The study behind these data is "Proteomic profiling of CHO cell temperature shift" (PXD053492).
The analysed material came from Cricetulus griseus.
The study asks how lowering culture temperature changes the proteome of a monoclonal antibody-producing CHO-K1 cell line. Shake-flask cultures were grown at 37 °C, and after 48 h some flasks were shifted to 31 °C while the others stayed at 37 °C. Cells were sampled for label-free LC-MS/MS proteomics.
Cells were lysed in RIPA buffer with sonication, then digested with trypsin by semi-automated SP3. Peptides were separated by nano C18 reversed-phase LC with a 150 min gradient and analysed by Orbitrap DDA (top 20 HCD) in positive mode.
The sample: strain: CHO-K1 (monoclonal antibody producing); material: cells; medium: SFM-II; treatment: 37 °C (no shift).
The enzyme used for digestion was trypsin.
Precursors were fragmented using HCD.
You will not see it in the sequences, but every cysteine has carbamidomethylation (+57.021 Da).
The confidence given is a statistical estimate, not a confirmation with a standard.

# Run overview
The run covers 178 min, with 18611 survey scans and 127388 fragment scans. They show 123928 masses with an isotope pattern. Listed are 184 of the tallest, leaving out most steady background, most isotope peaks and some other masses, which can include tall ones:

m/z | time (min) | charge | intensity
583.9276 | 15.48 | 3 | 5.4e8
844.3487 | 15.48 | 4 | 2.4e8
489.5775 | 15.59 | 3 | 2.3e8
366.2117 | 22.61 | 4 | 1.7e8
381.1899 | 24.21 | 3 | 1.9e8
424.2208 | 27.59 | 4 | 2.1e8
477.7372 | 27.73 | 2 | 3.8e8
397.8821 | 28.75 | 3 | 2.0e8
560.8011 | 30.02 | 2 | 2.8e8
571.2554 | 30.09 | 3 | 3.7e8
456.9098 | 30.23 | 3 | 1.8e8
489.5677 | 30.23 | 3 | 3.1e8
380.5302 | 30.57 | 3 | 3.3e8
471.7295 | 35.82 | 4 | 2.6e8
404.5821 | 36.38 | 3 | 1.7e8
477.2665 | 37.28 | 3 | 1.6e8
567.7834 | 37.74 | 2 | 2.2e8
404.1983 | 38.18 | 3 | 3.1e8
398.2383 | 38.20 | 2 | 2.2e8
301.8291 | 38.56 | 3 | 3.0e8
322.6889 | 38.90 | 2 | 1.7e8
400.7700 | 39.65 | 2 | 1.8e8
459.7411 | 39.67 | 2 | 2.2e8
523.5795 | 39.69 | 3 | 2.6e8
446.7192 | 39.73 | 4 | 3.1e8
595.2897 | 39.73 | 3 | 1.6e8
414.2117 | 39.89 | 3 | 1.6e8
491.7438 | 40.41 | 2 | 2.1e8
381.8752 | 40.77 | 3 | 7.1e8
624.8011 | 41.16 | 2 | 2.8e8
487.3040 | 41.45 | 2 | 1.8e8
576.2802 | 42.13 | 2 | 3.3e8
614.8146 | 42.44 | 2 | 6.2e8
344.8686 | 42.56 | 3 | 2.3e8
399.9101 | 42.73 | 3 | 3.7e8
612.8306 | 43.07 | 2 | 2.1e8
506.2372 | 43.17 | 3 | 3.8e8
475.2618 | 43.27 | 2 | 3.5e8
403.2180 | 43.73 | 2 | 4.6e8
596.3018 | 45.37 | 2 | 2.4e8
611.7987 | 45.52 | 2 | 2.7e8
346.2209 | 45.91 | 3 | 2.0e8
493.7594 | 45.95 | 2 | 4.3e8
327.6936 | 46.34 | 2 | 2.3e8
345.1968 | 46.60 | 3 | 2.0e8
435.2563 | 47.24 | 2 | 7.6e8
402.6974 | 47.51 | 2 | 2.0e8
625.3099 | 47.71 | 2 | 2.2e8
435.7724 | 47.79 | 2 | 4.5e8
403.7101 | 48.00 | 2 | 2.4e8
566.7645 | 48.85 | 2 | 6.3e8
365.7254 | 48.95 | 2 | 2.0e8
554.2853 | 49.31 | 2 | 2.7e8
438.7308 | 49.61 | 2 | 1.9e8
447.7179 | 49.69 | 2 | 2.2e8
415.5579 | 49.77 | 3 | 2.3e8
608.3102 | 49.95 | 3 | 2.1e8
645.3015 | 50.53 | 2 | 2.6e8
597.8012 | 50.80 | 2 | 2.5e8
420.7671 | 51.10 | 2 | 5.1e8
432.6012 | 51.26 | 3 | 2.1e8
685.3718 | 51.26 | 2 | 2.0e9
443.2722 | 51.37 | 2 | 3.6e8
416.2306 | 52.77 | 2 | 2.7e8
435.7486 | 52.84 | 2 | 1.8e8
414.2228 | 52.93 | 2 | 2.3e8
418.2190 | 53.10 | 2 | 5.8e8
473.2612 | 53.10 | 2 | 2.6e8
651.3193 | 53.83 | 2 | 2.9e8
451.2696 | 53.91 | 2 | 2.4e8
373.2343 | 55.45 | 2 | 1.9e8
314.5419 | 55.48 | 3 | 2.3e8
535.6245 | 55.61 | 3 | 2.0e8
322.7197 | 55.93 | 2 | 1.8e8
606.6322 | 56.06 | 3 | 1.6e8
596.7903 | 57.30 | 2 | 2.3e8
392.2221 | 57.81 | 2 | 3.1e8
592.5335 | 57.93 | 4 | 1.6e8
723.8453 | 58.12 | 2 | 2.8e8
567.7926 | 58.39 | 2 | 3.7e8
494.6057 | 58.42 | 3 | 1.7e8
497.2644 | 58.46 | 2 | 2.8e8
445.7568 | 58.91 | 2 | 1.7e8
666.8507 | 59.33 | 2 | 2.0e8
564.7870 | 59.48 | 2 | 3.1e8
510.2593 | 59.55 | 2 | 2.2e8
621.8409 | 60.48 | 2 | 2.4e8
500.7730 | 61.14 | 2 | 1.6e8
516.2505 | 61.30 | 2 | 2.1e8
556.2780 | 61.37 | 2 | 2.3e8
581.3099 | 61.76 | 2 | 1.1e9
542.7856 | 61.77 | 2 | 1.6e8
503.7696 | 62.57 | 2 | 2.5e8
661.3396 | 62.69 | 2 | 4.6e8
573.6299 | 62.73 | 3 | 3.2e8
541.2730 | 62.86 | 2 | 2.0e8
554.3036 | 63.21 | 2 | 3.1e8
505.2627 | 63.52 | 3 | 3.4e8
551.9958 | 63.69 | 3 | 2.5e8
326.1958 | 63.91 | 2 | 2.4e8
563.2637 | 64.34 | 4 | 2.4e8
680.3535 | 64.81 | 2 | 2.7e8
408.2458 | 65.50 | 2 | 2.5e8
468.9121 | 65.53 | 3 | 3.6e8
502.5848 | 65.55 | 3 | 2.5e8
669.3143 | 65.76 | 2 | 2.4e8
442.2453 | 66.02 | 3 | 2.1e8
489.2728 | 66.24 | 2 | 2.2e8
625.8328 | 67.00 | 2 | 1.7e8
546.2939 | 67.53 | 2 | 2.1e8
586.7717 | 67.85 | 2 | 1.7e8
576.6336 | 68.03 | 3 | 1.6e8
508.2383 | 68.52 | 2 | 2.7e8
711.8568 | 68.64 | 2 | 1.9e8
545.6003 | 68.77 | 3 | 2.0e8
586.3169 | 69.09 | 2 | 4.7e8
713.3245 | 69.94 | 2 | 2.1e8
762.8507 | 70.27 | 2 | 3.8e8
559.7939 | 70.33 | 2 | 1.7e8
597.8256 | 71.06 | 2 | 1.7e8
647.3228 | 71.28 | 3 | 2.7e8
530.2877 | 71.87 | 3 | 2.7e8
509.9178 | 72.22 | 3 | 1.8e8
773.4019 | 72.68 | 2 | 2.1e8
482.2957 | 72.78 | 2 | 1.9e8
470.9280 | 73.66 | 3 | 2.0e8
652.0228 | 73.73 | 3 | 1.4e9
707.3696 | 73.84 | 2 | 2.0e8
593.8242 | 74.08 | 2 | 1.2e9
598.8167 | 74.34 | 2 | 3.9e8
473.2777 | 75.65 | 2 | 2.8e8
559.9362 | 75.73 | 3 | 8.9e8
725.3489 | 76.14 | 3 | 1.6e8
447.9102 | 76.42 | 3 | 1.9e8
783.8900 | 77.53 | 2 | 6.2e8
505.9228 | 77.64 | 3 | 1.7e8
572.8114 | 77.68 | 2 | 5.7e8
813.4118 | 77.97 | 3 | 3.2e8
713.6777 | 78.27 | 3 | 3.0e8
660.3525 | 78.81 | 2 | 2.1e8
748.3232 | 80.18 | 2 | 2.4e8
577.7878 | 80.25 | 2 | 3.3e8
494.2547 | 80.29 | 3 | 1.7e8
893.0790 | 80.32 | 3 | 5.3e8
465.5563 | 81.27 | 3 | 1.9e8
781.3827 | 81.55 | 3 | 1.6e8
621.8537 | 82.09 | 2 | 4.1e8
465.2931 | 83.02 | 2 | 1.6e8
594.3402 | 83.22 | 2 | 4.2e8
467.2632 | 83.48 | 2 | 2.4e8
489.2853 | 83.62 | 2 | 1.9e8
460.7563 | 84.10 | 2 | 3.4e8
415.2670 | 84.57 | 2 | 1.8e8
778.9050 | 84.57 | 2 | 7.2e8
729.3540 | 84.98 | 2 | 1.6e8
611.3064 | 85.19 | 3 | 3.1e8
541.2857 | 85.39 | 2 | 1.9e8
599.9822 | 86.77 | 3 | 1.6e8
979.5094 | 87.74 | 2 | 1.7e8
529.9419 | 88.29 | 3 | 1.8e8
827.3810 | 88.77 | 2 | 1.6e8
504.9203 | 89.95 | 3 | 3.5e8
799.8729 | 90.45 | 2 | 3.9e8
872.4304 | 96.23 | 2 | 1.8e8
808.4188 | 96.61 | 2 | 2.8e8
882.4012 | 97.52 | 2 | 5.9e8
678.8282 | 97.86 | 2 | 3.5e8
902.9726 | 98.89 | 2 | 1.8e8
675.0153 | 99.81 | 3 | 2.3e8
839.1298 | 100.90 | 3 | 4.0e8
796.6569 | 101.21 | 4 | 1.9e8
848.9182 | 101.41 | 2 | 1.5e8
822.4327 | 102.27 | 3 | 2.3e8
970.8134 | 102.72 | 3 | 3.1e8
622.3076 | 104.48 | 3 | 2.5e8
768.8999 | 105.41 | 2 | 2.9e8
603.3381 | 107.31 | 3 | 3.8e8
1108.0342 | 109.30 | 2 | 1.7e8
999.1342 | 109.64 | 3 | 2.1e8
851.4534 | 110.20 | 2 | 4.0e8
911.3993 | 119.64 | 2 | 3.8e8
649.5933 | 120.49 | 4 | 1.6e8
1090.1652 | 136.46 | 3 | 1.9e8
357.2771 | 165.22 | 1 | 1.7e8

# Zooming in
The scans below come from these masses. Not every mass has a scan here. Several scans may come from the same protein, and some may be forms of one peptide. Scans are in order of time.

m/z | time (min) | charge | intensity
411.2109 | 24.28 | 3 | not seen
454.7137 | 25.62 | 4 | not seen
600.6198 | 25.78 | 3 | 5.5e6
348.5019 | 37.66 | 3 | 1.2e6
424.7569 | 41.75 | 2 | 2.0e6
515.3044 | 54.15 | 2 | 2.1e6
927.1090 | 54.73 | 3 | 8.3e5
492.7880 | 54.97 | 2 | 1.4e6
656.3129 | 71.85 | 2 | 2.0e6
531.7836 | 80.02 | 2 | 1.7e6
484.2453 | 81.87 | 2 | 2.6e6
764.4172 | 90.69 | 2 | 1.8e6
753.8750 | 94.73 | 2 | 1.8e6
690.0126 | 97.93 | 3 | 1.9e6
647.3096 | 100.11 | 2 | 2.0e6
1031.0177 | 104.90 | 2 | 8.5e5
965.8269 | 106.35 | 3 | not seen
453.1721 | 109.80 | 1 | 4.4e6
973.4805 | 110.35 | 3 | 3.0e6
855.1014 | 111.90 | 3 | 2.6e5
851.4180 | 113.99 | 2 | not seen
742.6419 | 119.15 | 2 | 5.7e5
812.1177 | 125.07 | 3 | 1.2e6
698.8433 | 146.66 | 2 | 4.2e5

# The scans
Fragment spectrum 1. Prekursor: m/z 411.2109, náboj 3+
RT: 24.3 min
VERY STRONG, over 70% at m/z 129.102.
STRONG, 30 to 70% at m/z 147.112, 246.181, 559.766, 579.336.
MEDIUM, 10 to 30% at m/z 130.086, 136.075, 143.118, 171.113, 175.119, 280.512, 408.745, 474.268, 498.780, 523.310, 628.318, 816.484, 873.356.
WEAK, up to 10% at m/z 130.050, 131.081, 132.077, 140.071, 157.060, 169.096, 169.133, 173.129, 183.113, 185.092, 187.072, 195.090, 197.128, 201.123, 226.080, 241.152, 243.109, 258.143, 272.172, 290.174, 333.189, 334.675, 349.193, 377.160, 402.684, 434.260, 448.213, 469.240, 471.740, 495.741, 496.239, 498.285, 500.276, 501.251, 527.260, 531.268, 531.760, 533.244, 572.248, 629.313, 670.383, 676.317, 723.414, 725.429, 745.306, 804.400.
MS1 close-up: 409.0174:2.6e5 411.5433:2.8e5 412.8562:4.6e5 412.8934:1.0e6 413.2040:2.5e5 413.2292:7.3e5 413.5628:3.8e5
Explained peaks:
y(1): 147.112
y(2): 246.181
y(6): 676.317
y(7): 804.400
y(9)(2+): 495.741
y(10)(2+): 531.268
y(11)(2+): 559.766
b(2): 171.113
y(1)-H2O: 129.102
y(1)-NH3: 130.086
a(2): 143.118
y(9)(2+) iso1: 496.239
Putative IDs:
1) LGAGEKDAEDVK (confidence 0.99)

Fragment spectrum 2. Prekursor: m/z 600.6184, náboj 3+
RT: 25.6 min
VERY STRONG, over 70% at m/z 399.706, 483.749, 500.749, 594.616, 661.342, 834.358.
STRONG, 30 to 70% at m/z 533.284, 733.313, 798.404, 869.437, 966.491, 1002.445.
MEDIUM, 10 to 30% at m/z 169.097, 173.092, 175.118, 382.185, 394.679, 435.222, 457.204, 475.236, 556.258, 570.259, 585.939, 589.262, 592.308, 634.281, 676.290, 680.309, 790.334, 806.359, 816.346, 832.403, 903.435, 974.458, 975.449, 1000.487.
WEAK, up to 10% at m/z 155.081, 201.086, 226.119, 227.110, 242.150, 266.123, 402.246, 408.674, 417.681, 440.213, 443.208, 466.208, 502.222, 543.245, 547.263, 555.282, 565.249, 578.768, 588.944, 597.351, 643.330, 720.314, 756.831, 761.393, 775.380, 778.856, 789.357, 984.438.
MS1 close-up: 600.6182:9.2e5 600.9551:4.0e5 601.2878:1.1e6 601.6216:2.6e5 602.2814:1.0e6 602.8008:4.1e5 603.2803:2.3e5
Explained peaks:
y(1): 175.118
y(3): 402.246
y(4): 533.284
y(5): 661.342
y(6): 798.404
y(6)(2+): 399.706
y(7): 869.437
y(7)(2+): 435.222
y(8): 966.491
y(8)(2+): 483.749
y(14)(2+): 778.856
b(4): 502.222
b(5): 589.262
b(6): 676.290
b(7): 733.313
b(8): 834.358
b(8)(2+): 417.681
b(9)(2+): 466.208
b(10): 1002.445
b(11)(2+): 570.259
b(12)(2+): 634.281
b(14)(2+): 756.831
y(8)-NH3(2+): 475.236
b(2)-NH3: 227.110
b(8)-H2O: 816.346
b(8)-H2O(2+): 408.674
b(9)-H2O(2+): 457.204
b(10)-H2O: 984.438
a(8): 806.359
parent-H2O(3+): 594.616
internal PA: 169.097
internal HQ: 266.123
internal PAHQM: 565.249
Putative IDs:
1) SREESSGTPAHQMNLR (confidence 0.99)

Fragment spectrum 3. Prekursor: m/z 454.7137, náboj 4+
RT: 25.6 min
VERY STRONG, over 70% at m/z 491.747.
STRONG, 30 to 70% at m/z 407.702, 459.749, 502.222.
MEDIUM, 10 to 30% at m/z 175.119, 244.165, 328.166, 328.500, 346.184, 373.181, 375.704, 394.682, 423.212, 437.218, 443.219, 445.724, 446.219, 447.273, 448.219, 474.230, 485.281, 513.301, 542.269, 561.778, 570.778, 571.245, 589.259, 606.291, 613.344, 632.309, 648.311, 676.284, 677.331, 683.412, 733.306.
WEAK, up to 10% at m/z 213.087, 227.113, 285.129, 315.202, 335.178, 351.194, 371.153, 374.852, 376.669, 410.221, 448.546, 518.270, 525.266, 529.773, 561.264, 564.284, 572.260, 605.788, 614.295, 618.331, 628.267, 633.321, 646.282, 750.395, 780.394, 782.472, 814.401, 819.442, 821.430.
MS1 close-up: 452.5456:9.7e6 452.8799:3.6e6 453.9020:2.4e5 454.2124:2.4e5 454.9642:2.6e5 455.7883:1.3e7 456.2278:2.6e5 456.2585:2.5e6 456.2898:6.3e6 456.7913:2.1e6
Against scan 2, this peptide measures about 15.99 Da heavier. Shared peaks include that scan's b(4), b(5), b(6), b(7) and y(1). Moved by the same mass, divided by the ion's charge: scan 2's y(5) to 677.331, y(6) to 814.401, y(6)(2+) to 407.702, y(7)(2+) to 443.219, y(8)(2+) to 491.747.
Explained peaks:
y(1): 175.119
y(5): 677.331
y(6): 814.401
y(6)(2+): 407.702
y(7)(2+): 443.219
y(8)(2+): 491.747
y(8)(3+): 328.166
y(9)(2+): 542.269
y(10)(2+): 570.778
y(11)(2+): 614.295
b(3): 373.181
b(4): 502.222
b(5): 589.259
b(6): 676.284
b(7): 733.306
y(4)-CH4SO: 485.281
y(6)-CH4SO: 750.395
y(6)-CH4SO(2+): 375.704
y(7)-CH4SO: 821.430
y(8)-CH4SO(2+): 459.749
y(10)-H2O(2+): 561.778
y(11)-NH3(2+): 605.788
b(2)-NH3: 227.113
b(5)-H2O: 571.245
a(4): 474.230
y(8)(3+) iso1: 328.500
Putative IDs:
1) SREESSGTPAHQM(+15.99)NLR (confidence 0.99)

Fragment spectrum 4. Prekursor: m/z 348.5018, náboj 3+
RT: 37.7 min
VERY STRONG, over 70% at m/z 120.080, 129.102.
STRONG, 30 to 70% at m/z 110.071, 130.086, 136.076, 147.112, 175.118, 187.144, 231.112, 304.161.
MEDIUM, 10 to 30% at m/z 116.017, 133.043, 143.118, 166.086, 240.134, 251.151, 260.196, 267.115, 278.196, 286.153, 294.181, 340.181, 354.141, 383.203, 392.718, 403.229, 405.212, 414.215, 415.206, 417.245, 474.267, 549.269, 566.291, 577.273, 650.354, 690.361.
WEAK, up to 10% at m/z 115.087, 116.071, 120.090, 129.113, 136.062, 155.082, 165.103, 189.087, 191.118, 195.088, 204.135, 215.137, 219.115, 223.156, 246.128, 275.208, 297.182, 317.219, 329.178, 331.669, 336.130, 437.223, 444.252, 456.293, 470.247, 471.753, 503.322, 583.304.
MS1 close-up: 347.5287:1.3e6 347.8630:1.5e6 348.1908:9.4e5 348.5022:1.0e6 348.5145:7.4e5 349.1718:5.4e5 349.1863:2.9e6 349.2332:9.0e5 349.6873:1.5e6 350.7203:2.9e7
Explained peaks:
y(1): 175.118
y(2): 304.161
y(3): 417.245
y(4): 577.273
y(5): 690.361
y(6)(2+): 414.215
b(3): 354.141
y(2)-H2O: 286.153
y(6)-H2O(2+): 405.212
b(3)-H2O: 336.130
a(2): 189.087
Imm-H: 110.071
Imm-R: 129.113
Imm-C(cam): 133.043
Putative IDs:
1) DTHICLER (confidence 0.99)

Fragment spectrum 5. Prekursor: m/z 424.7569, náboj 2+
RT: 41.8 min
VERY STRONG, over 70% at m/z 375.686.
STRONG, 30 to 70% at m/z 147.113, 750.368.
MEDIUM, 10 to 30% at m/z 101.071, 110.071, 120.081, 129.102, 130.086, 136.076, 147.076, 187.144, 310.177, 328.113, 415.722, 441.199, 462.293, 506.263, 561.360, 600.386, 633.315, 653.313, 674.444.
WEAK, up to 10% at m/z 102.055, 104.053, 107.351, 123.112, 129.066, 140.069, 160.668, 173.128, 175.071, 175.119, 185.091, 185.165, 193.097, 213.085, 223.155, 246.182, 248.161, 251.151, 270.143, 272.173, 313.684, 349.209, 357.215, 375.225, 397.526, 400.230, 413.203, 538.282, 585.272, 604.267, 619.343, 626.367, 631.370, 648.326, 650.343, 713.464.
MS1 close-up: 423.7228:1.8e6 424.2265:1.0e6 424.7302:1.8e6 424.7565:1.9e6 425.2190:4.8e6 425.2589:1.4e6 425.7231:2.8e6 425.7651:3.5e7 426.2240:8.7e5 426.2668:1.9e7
Explained peaks:
y(1): 147.113
y(2): 248.161
y(3): 349.209
y(4): 462.293
y(5): 561.360
y(6): 674.444
b(2): 175.071
y(1)-H2O: 129.102
y(1)-NH3: 130.086
b(3)-H2O: 270.143
a(2): 147.076
Putative IDs:
1) SSLVITTK (confidence 0.99)

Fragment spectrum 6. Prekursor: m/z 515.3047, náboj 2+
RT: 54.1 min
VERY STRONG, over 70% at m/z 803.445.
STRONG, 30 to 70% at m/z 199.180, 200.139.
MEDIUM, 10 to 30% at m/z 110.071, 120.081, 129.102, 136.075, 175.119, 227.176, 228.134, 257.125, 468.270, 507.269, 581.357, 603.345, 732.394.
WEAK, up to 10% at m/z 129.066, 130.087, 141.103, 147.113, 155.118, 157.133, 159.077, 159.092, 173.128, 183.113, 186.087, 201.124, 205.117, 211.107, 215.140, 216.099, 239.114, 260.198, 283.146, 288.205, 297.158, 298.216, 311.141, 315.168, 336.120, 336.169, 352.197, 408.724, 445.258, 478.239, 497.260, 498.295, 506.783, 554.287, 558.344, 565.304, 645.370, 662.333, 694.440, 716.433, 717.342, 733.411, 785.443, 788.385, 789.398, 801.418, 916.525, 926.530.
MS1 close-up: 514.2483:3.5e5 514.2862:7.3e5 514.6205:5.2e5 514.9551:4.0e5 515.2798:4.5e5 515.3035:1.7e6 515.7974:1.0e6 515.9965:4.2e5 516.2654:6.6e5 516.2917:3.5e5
Explained peaks:
y(1): 175.119
y(4): 445.258
y(5): 558.344
y(6): 645.370
y(7): 732.394
y(8): 803.445
y(9): 916.525
b(2): 227.176
b(3): 298.216
a(2): 199.180
parent-NH3(2+): 506.783
internal SIN-H2O: 297.158
internal SIN: 315.168
Putative IDs:
1) LLASSINGVR (confidence 0.99)

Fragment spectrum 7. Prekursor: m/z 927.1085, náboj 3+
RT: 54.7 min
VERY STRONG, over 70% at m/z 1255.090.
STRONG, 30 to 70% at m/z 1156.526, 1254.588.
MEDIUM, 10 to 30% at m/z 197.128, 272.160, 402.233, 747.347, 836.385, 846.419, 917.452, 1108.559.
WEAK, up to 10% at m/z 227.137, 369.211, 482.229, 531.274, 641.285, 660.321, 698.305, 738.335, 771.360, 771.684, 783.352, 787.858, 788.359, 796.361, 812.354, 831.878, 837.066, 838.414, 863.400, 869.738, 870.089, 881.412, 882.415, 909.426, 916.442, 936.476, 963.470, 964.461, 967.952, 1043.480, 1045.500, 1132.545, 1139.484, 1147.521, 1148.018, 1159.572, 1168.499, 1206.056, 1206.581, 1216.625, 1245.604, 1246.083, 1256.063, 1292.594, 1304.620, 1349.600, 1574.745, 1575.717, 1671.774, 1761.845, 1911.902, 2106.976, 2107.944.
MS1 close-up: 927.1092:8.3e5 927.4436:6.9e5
Explained peaks:
y(4): 402.233
y(5): 531.274
y(6): 660.321
y(7): 747.347
y(8): 846.419
y(9): 917.452
y(10): 1045.500
y(11): 1132.545
y(12): 1292.594
y(13): 1349.600
y(15)(2+): 787.858
y(16): 1671.774
y(16)(2+): 836.385
y(19)(2+): 1043.480
y(21)(2+): 1156.526
y(22)(2+): 1206.056
y(23)(2+): 1254.588
b(3): 272.160
b(4): 369.211
b(10): 1108.559
y(21)-H2O(2+): 1147.521
y(21)-NH3(2+): 1148.018
y(23)-NH3(2+): 1246.083
internal VP: 197.128
internal PEREE: 641.285
internal PEREEP: 738.335
y(15)(2+) iso1: 788.359
y(23)(2+) iso1: 1255.090
Putative IDs:
1) TAVPVPEREEPPQGCSQAVSEEPSAK (confidence 0.99)

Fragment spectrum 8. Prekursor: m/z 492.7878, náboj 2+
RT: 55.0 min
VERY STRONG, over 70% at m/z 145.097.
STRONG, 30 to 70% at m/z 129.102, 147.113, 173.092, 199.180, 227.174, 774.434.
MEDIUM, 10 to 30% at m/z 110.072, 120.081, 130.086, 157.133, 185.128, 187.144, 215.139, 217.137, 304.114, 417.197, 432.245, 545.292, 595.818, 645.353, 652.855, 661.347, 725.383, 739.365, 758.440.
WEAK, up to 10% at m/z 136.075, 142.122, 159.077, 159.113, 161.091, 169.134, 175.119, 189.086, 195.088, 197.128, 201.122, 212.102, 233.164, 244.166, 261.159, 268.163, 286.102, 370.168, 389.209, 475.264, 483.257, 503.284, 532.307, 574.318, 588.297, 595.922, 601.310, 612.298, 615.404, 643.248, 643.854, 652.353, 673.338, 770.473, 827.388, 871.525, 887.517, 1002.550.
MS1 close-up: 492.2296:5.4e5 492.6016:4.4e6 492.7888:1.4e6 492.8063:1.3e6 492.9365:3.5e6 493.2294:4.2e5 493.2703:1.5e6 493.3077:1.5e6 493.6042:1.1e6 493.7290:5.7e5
Explained peaks: no assignments
Putative IDs: unassigned
Some peaks fit a peptide that may have been co-isolated: TALTSDILEEQKK (3+, m/z 492.60): y(1) 147.113, b(2) 173.092, y(4) 532.307, y(5) 661.347, y(6) 774.434, y(7) 887.517, y(8) 1002.550

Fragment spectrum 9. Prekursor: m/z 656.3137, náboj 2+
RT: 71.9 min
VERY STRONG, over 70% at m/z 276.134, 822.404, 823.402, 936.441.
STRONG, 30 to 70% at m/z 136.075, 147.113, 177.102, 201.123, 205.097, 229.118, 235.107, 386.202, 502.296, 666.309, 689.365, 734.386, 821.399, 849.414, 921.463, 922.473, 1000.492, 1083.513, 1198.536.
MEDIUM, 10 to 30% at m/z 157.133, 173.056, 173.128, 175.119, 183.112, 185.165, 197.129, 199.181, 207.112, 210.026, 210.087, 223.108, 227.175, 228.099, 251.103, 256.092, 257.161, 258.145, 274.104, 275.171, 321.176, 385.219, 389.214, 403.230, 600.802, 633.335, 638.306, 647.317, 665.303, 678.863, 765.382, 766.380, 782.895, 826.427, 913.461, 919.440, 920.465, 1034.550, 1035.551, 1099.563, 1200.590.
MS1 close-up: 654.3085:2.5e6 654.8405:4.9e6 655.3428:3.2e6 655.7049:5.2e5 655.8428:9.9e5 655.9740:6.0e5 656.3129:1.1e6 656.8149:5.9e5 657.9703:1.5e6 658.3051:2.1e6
Explained peaks:
y(1): 147.113
y(2): 275.171
y(3): 403.230
y(4): 502.296
y(5): 633.335
y(6): 734.386
y(7): 849.414
y(8): 936.441
y(9): 1083.513
y(10): 1198.536
b(2): 229.118
y(2)-H2O: 257.161
y(2)-NH3: 258.145
y(3)-H2O: 385.219
y(3)-NH3: 386.202
a(2): 201.123
parent-H2O(2+): 647.317
Putative IDs:
1) LDFSDTMVQQK (confidence 0.99)
Probably mixed in: GFALVGVGSEASSK (2+, m/z 654.84): b(2) 205.097, b(3) 276.134, y(3) 321.176, y(9) 821.399, y(10) 920.465

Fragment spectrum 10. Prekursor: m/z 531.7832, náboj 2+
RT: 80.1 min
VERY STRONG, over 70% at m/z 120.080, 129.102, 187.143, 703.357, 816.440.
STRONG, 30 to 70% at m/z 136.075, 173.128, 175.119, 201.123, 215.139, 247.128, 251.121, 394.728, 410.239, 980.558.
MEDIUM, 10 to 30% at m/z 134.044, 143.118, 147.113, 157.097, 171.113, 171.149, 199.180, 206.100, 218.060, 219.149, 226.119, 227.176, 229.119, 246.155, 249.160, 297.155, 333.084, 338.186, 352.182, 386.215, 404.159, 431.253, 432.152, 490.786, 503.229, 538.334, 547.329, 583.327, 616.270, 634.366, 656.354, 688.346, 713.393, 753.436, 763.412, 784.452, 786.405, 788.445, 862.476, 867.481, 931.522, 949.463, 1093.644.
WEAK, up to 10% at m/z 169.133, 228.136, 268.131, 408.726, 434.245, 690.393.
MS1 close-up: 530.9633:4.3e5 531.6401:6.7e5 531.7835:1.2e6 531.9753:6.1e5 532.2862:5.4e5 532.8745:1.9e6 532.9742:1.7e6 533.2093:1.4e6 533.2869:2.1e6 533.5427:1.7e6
Explained peaks:
y(1): 134.044
y(2): 247.128
y(4): 431.253
y(6): 656.354
y(7): 784.452
y(8): 931.522
b(6): 703.357
b(6)(2+): 352.182
b(7): 816.440
b(7)(2+): 408.726
y(2)-H2O: 229.119
a(2): 251.121
a(7): 788.445
internal PQA: 297.155
internal PQAL: 410.239
Imm-F: 120.080
Putative IDs:
1) MFKPQALLD (confidence 0.99)

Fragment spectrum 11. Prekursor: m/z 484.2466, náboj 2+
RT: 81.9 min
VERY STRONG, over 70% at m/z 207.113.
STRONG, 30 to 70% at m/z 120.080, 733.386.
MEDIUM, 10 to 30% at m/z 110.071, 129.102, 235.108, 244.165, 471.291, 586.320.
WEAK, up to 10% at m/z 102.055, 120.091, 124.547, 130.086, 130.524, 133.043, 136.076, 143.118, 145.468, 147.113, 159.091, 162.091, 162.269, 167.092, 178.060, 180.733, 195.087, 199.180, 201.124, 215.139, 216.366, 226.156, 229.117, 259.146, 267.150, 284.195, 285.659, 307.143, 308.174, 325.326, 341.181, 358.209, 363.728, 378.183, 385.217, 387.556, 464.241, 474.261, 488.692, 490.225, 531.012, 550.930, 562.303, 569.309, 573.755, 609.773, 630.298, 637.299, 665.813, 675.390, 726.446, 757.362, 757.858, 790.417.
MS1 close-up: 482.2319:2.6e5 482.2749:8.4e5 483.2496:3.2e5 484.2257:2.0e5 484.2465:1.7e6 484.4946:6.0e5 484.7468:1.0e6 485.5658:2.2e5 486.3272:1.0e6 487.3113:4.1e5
Explained peaks:
y(1): 147.113
y(2): 244.165
y(3): 358.209
y(4): 471.291
y(5): 586.320
y(6): 733.386
b(2): 235.108
y(1)-H2O: 129.102
y(1)-NH3: 130.086
y(2)-H2O: 226.156
y(3)-NH3: 341.181
a(2): 207.113
internal DL-CO: 201.124
internal DL: 229.117
Imm-F: 120.080
Putative IDs:
1) SFFDLNPK (confidence 0.99)

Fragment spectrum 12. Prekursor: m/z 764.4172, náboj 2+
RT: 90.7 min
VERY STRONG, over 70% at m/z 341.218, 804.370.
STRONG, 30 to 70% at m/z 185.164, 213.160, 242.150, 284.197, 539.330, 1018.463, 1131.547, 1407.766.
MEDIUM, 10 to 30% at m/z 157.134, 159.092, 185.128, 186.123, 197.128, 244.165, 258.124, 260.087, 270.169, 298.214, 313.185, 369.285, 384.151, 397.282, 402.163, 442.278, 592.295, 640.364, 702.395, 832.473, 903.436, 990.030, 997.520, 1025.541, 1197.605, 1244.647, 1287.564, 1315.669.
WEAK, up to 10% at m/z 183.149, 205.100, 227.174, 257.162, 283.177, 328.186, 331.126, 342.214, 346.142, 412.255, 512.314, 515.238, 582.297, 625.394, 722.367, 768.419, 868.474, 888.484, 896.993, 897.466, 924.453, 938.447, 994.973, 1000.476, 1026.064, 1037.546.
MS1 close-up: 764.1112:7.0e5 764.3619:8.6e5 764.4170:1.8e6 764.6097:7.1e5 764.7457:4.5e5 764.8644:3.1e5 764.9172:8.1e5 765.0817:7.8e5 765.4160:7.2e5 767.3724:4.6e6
Explained peaks:
y(5): 592.295
y(7): 804.370
y(8): 903.436
y(9): 1018.463
y(10): 1131.547
y(11): 1244.647
y(12): 1315.669
b(2): 213.160
b(3): 284.197
b(4): 397.282
b(6): 625.394
y(9)-H2O: 1000.476
a(2): 185.164
a(4): 369.285
internal LAL: 298.214
internal LDV: 328.186
Putative IDs:
1) VLALLDVPDTSQEK (confidence 0.99)
Probably mixed in: AAVAWEAGKPLSIEEVEVAPPK (3+, m/z 764.41): b(3) 242.150, y(2) 244.165, b(4) 313.185, y(3) 341.218, y(4) 412.255, y(6) 640.364, y(8) 868.474, y(9) 997.520, y(13) 1407.766

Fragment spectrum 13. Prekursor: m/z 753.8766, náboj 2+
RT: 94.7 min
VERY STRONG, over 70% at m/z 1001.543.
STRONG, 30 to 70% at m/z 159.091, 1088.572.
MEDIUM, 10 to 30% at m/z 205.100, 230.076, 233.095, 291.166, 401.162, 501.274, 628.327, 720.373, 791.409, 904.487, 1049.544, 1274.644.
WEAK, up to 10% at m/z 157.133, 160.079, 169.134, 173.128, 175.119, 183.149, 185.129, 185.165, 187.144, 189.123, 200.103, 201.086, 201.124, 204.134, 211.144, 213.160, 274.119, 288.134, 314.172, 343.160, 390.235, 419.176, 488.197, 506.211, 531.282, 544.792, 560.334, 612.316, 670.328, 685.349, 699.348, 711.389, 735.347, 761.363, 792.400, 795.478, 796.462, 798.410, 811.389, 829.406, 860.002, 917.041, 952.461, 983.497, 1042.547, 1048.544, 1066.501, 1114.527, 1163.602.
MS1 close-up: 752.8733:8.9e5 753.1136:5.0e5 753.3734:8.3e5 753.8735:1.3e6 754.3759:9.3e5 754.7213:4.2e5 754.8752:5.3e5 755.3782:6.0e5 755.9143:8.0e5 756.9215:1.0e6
Explained peaks:
y(2): 204.134
y(3): 291.166
y(4): 390.235
y(6): 560.334
y(7): 720.373
y(8): 791.409
y(9): 904.487
y(10): 1001.543
y(10)(2+): 501.274
y(11): 1088.572
y(11)(2+): 544.792
y(12): 1274.644
b(2): 233.095
b(3): 419.176
b(4): 506.211
b(3)-H2O: 401.162
b(4)-H2O: 488.197
a(2): 205.100
internal LA-CO: 157.133
internal PL-CO: 183.149
internal LA: 185.129
internal IV-CO: 185.165
internal PL: 211.144
internal IV: 213.160
internal WS: 274.119
internal TW: 288.134
internal PLACGI: 612.316
Imm-W: 159.091
Putative IDs:
1) MTWSPLACGIVSGK (confidence 0.99)

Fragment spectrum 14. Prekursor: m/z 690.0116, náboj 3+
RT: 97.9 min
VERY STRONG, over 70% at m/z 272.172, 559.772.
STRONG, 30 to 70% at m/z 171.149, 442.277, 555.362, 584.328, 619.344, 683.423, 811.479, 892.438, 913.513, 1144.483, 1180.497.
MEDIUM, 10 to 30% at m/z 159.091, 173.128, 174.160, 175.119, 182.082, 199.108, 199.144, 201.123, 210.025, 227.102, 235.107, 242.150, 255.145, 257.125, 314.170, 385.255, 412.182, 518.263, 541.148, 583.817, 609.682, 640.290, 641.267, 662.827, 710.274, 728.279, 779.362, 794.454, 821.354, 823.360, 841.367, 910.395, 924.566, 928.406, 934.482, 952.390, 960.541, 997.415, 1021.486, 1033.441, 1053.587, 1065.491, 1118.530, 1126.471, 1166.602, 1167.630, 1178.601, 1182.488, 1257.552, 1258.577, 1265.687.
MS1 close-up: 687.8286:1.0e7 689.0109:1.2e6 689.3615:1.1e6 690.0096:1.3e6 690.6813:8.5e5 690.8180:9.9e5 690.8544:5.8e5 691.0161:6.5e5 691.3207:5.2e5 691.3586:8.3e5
Explained peaks:
y(1): 175.119
y(2): 272.172
y(3): 385.255
y(4): 442.277
y(5): 555.362
y(6): 683.423
y(7): 811.479
y(8): 924.566
y(9): 1053.587
b(7): 728.279
b(8): 841.367
b(9): 928.406
b(11): 1144.483
b(12): 1257.552
y(2)-NH3: 255.145
y(7)-NH3: 794.454
b(7)-H2O: 710.274
b(8)-H2O: 823.360
b(8)-H2O(2+): 412.182
b(9)-H2O: 910.395
b(10)-H2O: 997.415
b(11)-H2O: 1126.471
Putative IDs:
1) HSVDSDSLSSELQQLGLPR (confidence 0.99)

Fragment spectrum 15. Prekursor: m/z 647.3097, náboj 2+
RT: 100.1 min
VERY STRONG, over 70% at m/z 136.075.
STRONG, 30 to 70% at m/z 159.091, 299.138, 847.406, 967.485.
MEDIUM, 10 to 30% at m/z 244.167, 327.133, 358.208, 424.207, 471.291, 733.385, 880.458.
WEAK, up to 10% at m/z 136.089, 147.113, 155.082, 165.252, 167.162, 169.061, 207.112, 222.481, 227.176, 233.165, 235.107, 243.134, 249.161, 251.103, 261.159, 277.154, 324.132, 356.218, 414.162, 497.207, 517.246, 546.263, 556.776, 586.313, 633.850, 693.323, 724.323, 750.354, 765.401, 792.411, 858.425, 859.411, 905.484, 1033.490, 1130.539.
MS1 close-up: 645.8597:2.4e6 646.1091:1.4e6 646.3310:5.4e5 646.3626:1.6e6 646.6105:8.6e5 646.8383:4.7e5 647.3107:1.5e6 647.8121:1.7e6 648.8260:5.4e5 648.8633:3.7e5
Relative to scan 11, the neutral mass is about 326.13 Da heavier. Shared peaks include that scan's y(1), y(2), y(3), y(4), y(5) and y(6).
Explained peaks:
y(1): 147.113
y(2): 244.167
y(3): 358.208
y(4): 471.291
y(5): 586.313
y(6): 733.385
y(7): 880.458
y(8): 967.485
y(9): 1130.539
b(2): 327.133
b(3): 414.162
y(9)-H2O(2+): 556.776
a(2): 299.138
internal SF-CO: 207.112
internal SF: 235.107
internal YS: 251.103
Imm-Y: 136.075
Putative IDs:
1) YYSFFDLNPK (confidence 0.99)

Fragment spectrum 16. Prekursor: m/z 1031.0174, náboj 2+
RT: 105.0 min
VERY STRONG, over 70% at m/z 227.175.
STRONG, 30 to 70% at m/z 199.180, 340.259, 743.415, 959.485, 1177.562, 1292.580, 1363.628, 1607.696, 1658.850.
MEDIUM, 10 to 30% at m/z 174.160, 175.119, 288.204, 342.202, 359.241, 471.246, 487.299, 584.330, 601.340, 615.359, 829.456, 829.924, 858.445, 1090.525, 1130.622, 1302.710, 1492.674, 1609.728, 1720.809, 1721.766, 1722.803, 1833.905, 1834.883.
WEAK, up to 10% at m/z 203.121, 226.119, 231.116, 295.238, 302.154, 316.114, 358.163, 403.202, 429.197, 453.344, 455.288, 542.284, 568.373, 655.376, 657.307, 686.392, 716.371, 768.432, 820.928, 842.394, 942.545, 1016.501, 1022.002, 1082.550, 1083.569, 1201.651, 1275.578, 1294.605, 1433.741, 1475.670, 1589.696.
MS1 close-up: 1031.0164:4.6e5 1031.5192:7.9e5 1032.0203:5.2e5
Explained peaks:
y(1): 175.119
y(6): 601.340
y(7): 716.371
y(8): 829.456
y(9): 942.545
y(11): 1130.622
y(12): 1201.651
y(13): 1302.710
y(14): 1433.741
y(16): 1658.850
y(16)(2+): 829.924
b(2): 231.116
b(3): 302.154
b(4): 403.202
y(16)-H2O(2+): 820.928
b(8)-H2O: 842.394
a(2): 203.121
Putative IDs:
1) MVATPQMTASTILDGVNVGR (confidence 0.90)
Probably mixed in: IIILDEADSMTDGAQQALR (2+, m/z 1030.52): b(2) 227.175, y(2) 288.204, b(3) 340.259, y(3) 359.241, b(4) 453.344, y(4) 487.299, b(5) 568.373, y(5) 615.359, y(6) 686.392, y(7) 743.415, y(8) 858.445, y(9) 959.485, y(10) 1090.525, y(11) 1177.562, y(13) 1363.628, y(14) 1492.674, y(15) 1607.696

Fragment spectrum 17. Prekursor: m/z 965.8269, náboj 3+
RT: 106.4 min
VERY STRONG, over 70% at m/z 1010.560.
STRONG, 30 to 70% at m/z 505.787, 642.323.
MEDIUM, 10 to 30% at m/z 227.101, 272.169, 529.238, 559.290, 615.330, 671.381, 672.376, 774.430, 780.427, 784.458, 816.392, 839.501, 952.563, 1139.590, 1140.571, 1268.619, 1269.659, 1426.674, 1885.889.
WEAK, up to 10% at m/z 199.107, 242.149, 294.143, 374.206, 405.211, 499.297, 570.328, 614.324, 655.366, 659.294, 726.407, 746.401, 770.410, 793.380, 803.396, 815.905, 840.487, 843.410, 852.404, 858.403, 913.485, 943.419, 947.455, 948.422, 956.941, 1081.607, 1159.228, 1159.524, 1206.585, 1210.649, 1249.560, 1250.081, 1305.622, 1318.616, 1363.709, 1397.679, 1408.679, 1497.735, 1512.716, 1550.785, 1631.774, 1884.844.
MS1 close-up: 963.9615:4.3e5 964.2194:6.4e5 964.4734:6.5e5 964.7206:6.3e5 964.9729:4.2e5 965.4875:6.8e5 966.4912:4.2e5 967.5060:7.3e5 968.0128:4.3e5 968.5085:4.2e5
Explained peaks:
y(2): 272.169
y(4): 499.297
y(5): 570.328
y(6): 671.381
y(7): 784.458
y(8): 913.485
y(9): 1010.560
y(9)(2+): 505.787
y(10): 1139.590
y(11): 1268.619
y(12): 1397.679
y(13): 1512.716
b(6): 655.366
b(7): 726.407
b(8): 839.501
b(9): 952.563
b(10): 1081.607
b(11): 1210.649
y(24)-NH3(2+): 1318.616
Putative IDs:
1) IKQADVALLEETADEEEPELTANLPR isolated at M+1 (confidence 0.99)

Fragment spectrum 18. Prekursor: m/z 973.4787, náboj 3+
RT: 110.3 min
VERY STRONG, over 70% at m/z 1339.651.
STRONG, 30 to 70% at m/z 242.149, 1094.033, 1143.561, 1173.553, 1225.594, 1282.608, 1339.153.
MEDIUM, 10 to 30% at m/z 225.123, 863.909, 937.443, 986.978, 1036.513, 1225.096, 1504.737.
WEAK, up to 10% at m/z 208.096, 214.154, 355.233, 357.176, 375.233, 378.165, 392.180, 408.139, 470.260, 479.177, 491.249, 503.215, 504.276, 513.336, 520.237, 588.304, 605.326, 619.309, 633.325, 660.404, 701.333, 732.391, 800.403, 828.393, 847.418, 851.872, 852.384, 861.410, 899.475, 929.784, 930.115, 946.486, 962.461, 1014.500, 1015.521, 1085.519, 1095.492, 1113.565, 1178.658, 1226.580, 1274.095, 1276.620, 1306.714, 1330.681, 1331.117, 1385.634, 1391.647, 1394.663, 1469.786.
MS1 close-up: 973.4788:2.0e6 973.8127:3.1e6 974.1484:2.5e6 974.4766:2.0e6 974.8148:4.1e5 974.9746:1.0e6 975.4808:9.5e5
Explained peaks:
y(3): 375.233
y(4): 504.276
y(7): 861.410
y(8): 962.461
y(10): 1173.553
y(12): 1385.634
y(14)(2+): 828.393
y(15)(2+): 863.909
y(16)(2+): 937.443
y(17)(2+): 986.978
y(18)(2+): 1036.513
y(19)(2+): 1094.033
y(21)(2+): 1225.096
y(22)(2+): 1282.608
y(23)(2+): 1339.153
b(2): 242.149
b(3): 355.233
b(4): 470.260
b(5): 633.325
b(6): 732.391
b(7): 847.418
b(8): 946.486
b(20)(2+): 1143.561
y(19)-NH3(2+): 1085.519
y(22)-NH3(2+): 1274.095
y(24)-NH3(2+): 1394.663
b(2)-NH3: 225.123
a(2): 214.154
a(5): 605.326
internal QLD: 357.176
internal DYV: 378.165
internal LDY: 392.180
internal LDYV: 491.249
internal QLDY: 520.237
y(21)(2+) iso1: 1225.594
y(23)(2+) iso1: 1339.651
Putative IDs:
1) LQLDYVDVVFANRPDPNTPMEETVR (confidence 0.99)
Probably mixed in: YEDAYQYQNIFGPLVK (2+, m/z 974.47): b(3) 408.139, b(4) 479.177, y(5) 513.336, y(6) 660.404, y(10) 1178.658, y(11) 1306.714

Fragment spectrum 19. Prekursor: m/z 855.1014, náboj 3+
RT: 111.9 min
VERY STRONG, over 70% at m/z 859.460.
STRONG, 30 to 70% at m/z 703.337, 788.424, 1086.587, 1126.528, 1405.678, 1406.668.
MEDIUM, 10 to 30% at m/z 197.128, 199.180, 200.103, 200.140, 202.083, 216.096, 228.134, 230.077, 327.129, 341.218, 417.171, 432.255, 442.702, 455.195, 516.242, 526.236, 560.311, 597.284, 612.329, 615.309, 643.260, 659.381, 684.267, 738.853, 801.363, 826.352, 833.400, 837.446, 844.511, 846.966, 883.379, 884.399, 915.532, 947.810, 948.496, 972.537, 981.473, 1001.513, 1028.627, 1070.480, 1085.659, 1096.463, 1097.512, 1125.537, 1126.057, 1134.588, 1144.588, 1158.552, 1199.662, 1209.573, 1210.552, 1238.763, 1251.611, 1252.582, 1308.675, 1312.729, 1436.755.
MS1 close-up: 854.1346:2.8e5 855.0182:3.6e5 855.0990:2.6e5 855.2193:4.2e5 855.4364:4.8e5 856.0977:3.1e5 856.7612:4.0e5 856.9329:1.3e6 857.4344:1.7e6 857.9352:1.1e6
Explained peaks:
y(4): 432.255
y(5): 560.311
y(6): 659.381
y(7): 788.424
y(8): 859.460
y(9): 972.537
y(10): 1086.587
y(11): 1199.662
b(2): 202.083
b(4): 417.171
b(5): 516.242
b(6): 615.309
y(15)-NH3(2+): 837.446
b(10)-H2O: 1070.480
internal LLN: 341.218
Putative IDs:
1) SNSQVVEEQSYLLNIAEVQAVSR (confidence 0.99)

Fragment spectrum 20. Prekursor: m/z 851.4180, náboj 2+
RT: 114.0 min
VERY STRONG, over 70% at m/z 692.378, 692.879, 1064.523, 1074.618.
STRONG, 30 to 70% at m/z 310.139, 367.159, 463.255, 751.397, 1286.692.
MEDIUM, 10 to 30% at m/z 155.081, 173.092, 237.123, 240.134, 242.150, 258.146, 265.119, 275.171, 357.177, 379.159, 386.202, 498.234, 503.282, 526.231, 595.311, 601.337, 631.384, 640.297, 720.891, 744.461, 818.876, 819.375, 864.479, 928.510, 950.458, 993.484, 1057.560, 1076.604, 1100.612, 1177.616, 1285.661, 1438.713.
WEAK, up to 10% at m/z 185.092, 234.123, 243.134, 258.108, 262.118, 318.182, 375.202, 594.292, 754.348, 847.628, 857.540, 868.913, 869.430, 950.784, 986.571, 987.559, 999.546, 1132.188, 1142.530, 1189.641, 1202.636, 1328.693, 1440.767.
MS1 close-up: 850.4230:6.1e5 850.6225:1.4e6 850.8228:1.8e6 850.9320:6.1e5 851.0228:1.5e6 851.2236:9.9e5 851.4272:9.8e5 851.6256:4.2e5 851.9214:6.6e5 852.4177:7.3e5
Explained peaks: no assignments
Putative IDs: not identified
Some peaks fit a peptide that may have been co-isolated: TYNFLPEFLDSTQK (2+, m/z 851.92): b(2) 265.119, y(2) 275.171, b(3) 379.159, y(4) 463.255, b(4) 526.231, y(9) 1064.523, y(10) 1177.616, y(12) 1438.713

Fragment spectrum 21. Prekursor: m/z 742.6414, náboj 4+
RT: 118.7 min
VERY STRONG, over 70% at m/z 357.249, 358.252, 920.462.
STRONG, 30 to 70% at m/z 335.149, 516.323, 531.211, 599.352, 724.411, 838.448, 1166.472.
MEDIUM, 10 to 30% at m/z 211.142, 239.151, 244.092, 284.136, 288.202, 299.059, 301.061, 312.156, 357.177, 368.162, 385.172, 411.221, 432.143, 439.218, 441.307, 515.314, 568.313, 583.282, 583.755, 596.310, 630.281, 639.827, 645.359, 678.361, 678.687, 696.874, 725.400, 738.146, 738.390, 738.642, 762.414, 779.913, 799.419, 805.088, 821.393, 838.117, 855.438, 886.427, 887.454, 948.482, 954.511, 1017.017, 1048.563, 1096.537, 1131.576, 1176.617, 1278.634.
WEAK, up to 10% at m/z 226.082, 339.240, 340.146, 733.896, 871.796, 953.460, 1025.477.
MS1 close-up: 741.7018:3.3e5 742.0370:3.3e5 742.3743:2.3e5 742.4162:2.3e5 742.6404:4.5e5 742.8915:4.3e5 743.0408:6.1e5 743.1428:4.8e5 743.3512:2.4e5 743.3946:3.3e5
Explained peaks: no assignments
Putative IDs: no reliable match

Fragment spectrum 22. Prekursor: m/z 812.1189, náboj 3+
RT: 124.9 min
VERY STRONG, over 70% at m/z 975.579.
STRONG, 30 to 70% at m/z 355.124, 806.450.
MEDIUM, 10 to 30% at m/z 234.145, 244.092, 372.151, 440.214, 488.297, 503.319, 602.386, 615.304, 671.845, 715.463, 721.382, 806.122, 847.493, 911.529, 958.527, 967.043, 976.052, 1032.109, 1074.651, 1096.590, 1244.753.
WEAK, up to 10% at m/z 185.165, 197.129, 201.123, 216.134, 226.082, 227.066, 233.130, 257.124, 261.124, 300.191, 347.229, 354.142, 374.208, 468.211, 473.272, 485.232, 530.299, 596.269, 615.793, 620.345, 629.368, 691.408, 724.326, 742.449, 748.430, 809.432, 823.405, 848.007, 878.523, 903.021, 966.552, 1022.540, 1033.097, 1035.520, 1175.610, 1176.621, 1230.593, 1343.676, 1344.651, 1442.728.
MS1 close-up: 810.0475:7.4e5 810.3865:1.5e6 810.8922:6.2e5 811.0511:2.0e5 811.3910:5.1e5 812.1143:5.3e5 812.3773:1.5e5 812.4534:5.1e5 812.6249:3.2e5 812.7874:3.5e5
Explained peaks:
y(2): 234.145
y(3): 347.229
y(5): 503.319
y(6): 602.386
y(7): 715.463
y(8): 878.523
y(9): 975.579
y(9)(2+): 488.297
y(10): 1074.651
y(12): 1244.753
y(13)(2+): 691.408
y(14)(2+): 748.430
y(16)(2+): 847.493
y(17)(2+): 911.529
y(19)(2+): 1032.109
b(2): 244.092
b(3): 372.151
b(4): 485.232
y(2)-H2O: 216.134
y(17)-NH3(2+): 903.021
y(18)-H2O(2+): 966.552
y(18)-NH3(2+): 967.043
b(2)-H2O: 226.082
b(2)-NH3: 227.066
b(3)-H2O: 354.142
b(3)-NH3: 355.124
b(4)-NH3: 468.211
b(5)-NH3: 596.269
b(6)-NH3: 724.326
b(7)-NH3: 823.405
b(9)-H2O: 1035.520
b(11)-NH3: 1230.593
b(11)-H2O(2+): 615.304
b(11)-NH3(2+): 615.793
b(12)-NH3: 1343.676
b(12)-H2O(2+): 671.845
b(13)-NH3: 1442.728
b(13)-H2O(2+): 721.382
parent-H2O(3+): 806.122
parent-NH3(3+): 806.450
internal VP: 197.129
internal LS: 201.123
internal QQ: 257.124
internal PY: 261.124
internal VLS: 300.191
internal PYL: 374.208
internal LVPY: 473.272
Putative IDs:
1) QDQIQQVVNHGLVPYLVGVLSK (confidence 0.99)

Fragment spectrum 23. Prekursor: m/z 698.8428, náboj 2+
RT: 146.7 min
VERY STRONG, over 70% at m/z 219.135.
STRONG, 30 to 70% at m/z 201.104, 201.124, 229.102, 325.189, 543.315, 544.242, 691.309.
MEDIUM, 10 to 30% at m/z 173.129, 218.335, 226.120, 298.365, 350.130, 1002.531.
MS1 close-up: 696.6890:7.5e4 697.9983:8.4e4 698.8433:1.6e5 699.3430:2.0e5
Explained peaks: no assignments
Putative IDs: no peptide assigned

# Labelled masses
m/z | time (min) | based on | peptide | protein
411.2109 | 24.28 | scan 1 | LGAGEKDAEDVK | Serine/threonine-protein kinase N2 (A0A061ILT0)
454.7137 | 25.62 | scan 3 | SREESSGTPAHQM(+15.99)NLR | Fermt2
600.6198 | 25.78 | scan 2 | SREESSGTPAHQMNLR | Fermt2
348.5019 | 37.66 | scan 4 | DTHICLER | Wdr43
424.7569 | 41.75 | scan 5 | SSLVITTK | Kcnab2
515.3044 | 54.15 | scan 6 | LLASSINGVR | E3 ubiquitin-protein ligase TRIM32 (A0A061IJ51)
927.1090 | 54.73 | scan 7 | TAVPVPEREEPPQGCSQAVSEEPSAK | CUNH1orf174
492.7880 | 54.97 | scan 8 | no label | -
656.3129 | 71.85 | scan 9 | LDFSDTMVQQK | Serine/threonine-protein kinase N2 (A0A061ILT0)
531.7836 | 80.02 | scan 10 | MFKPQALLD | Fermt2
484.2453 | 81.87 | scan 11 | SFFDLNPK | Fermt2
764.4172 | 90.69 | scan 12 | VLALLDVPDTSQEK | Bpnt2
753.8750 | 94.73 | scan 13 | MTWSPLACGIVSGK | Kcnab2
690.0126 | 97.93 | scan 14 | HSVDSDSLSSELQQLGLPR | Commd4
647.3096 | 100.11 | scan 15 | YYSFFDLNPK | Fermt2
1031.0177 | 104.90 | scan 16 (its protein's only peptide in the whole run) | MVATPQMTASTILDGVNVGR | Svil (rests on one peptide)
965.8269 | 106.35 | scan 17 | IKQADVALLEETADEEEPELTANLPR isolated at M+1 | E3 ubiquitin-protein ligase TRIM32 (A0A061IJ51)
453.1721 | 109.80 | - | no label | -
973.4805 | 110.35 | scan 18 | LQLDYVDVVFANRPDPNTPMEETVR | Kcnab2
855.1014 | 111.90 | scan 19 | SNSQVVEEQSYLLNIAEVQAVSR | E3 ubiquitin-protein ligase TRIM32 (A0A061IJ51)
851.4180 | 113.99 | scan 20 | no label | -
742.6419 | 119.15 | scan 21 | no label | -
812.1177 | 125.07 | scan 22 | QDQIQQVVNHGLVPYLVGVLSK | Kpna2
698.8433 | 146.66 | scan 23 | no label | -

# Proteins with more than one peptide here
- Scans 1 and 9: 2 peptides of Serine/threonine-protein kinase N2 (H671_1g3263, A0A061ILT0). These scans cover residues 230-240 and 1100-1111 of its 1184 residues.
- Scans 2, 3, 10, 11 and 15: 4 peptides of Fermitin family homolog 2 isoform X2 (Fermt2, A0A8C2QEF2). These scans cover residues 247-255, 287-296 and 420-435 of its 691 residues.
- Scans 5, 13 and 18: 3 peptides of Voltage-gated potassium channel subunit beta-2 (Kcnab2, A0A8C2LH58). These scans cover residues 97-104, 133-157 and 227-240 of its 353 residues.
- Scans 6, 17 and 19: 3 peptides of E3 ubiquitin-protein ligase TRIM32 (LOC100750407, A0A061IJ51). These scans cover residues 52-61, 217-239 and 247-272 of its 655 residues.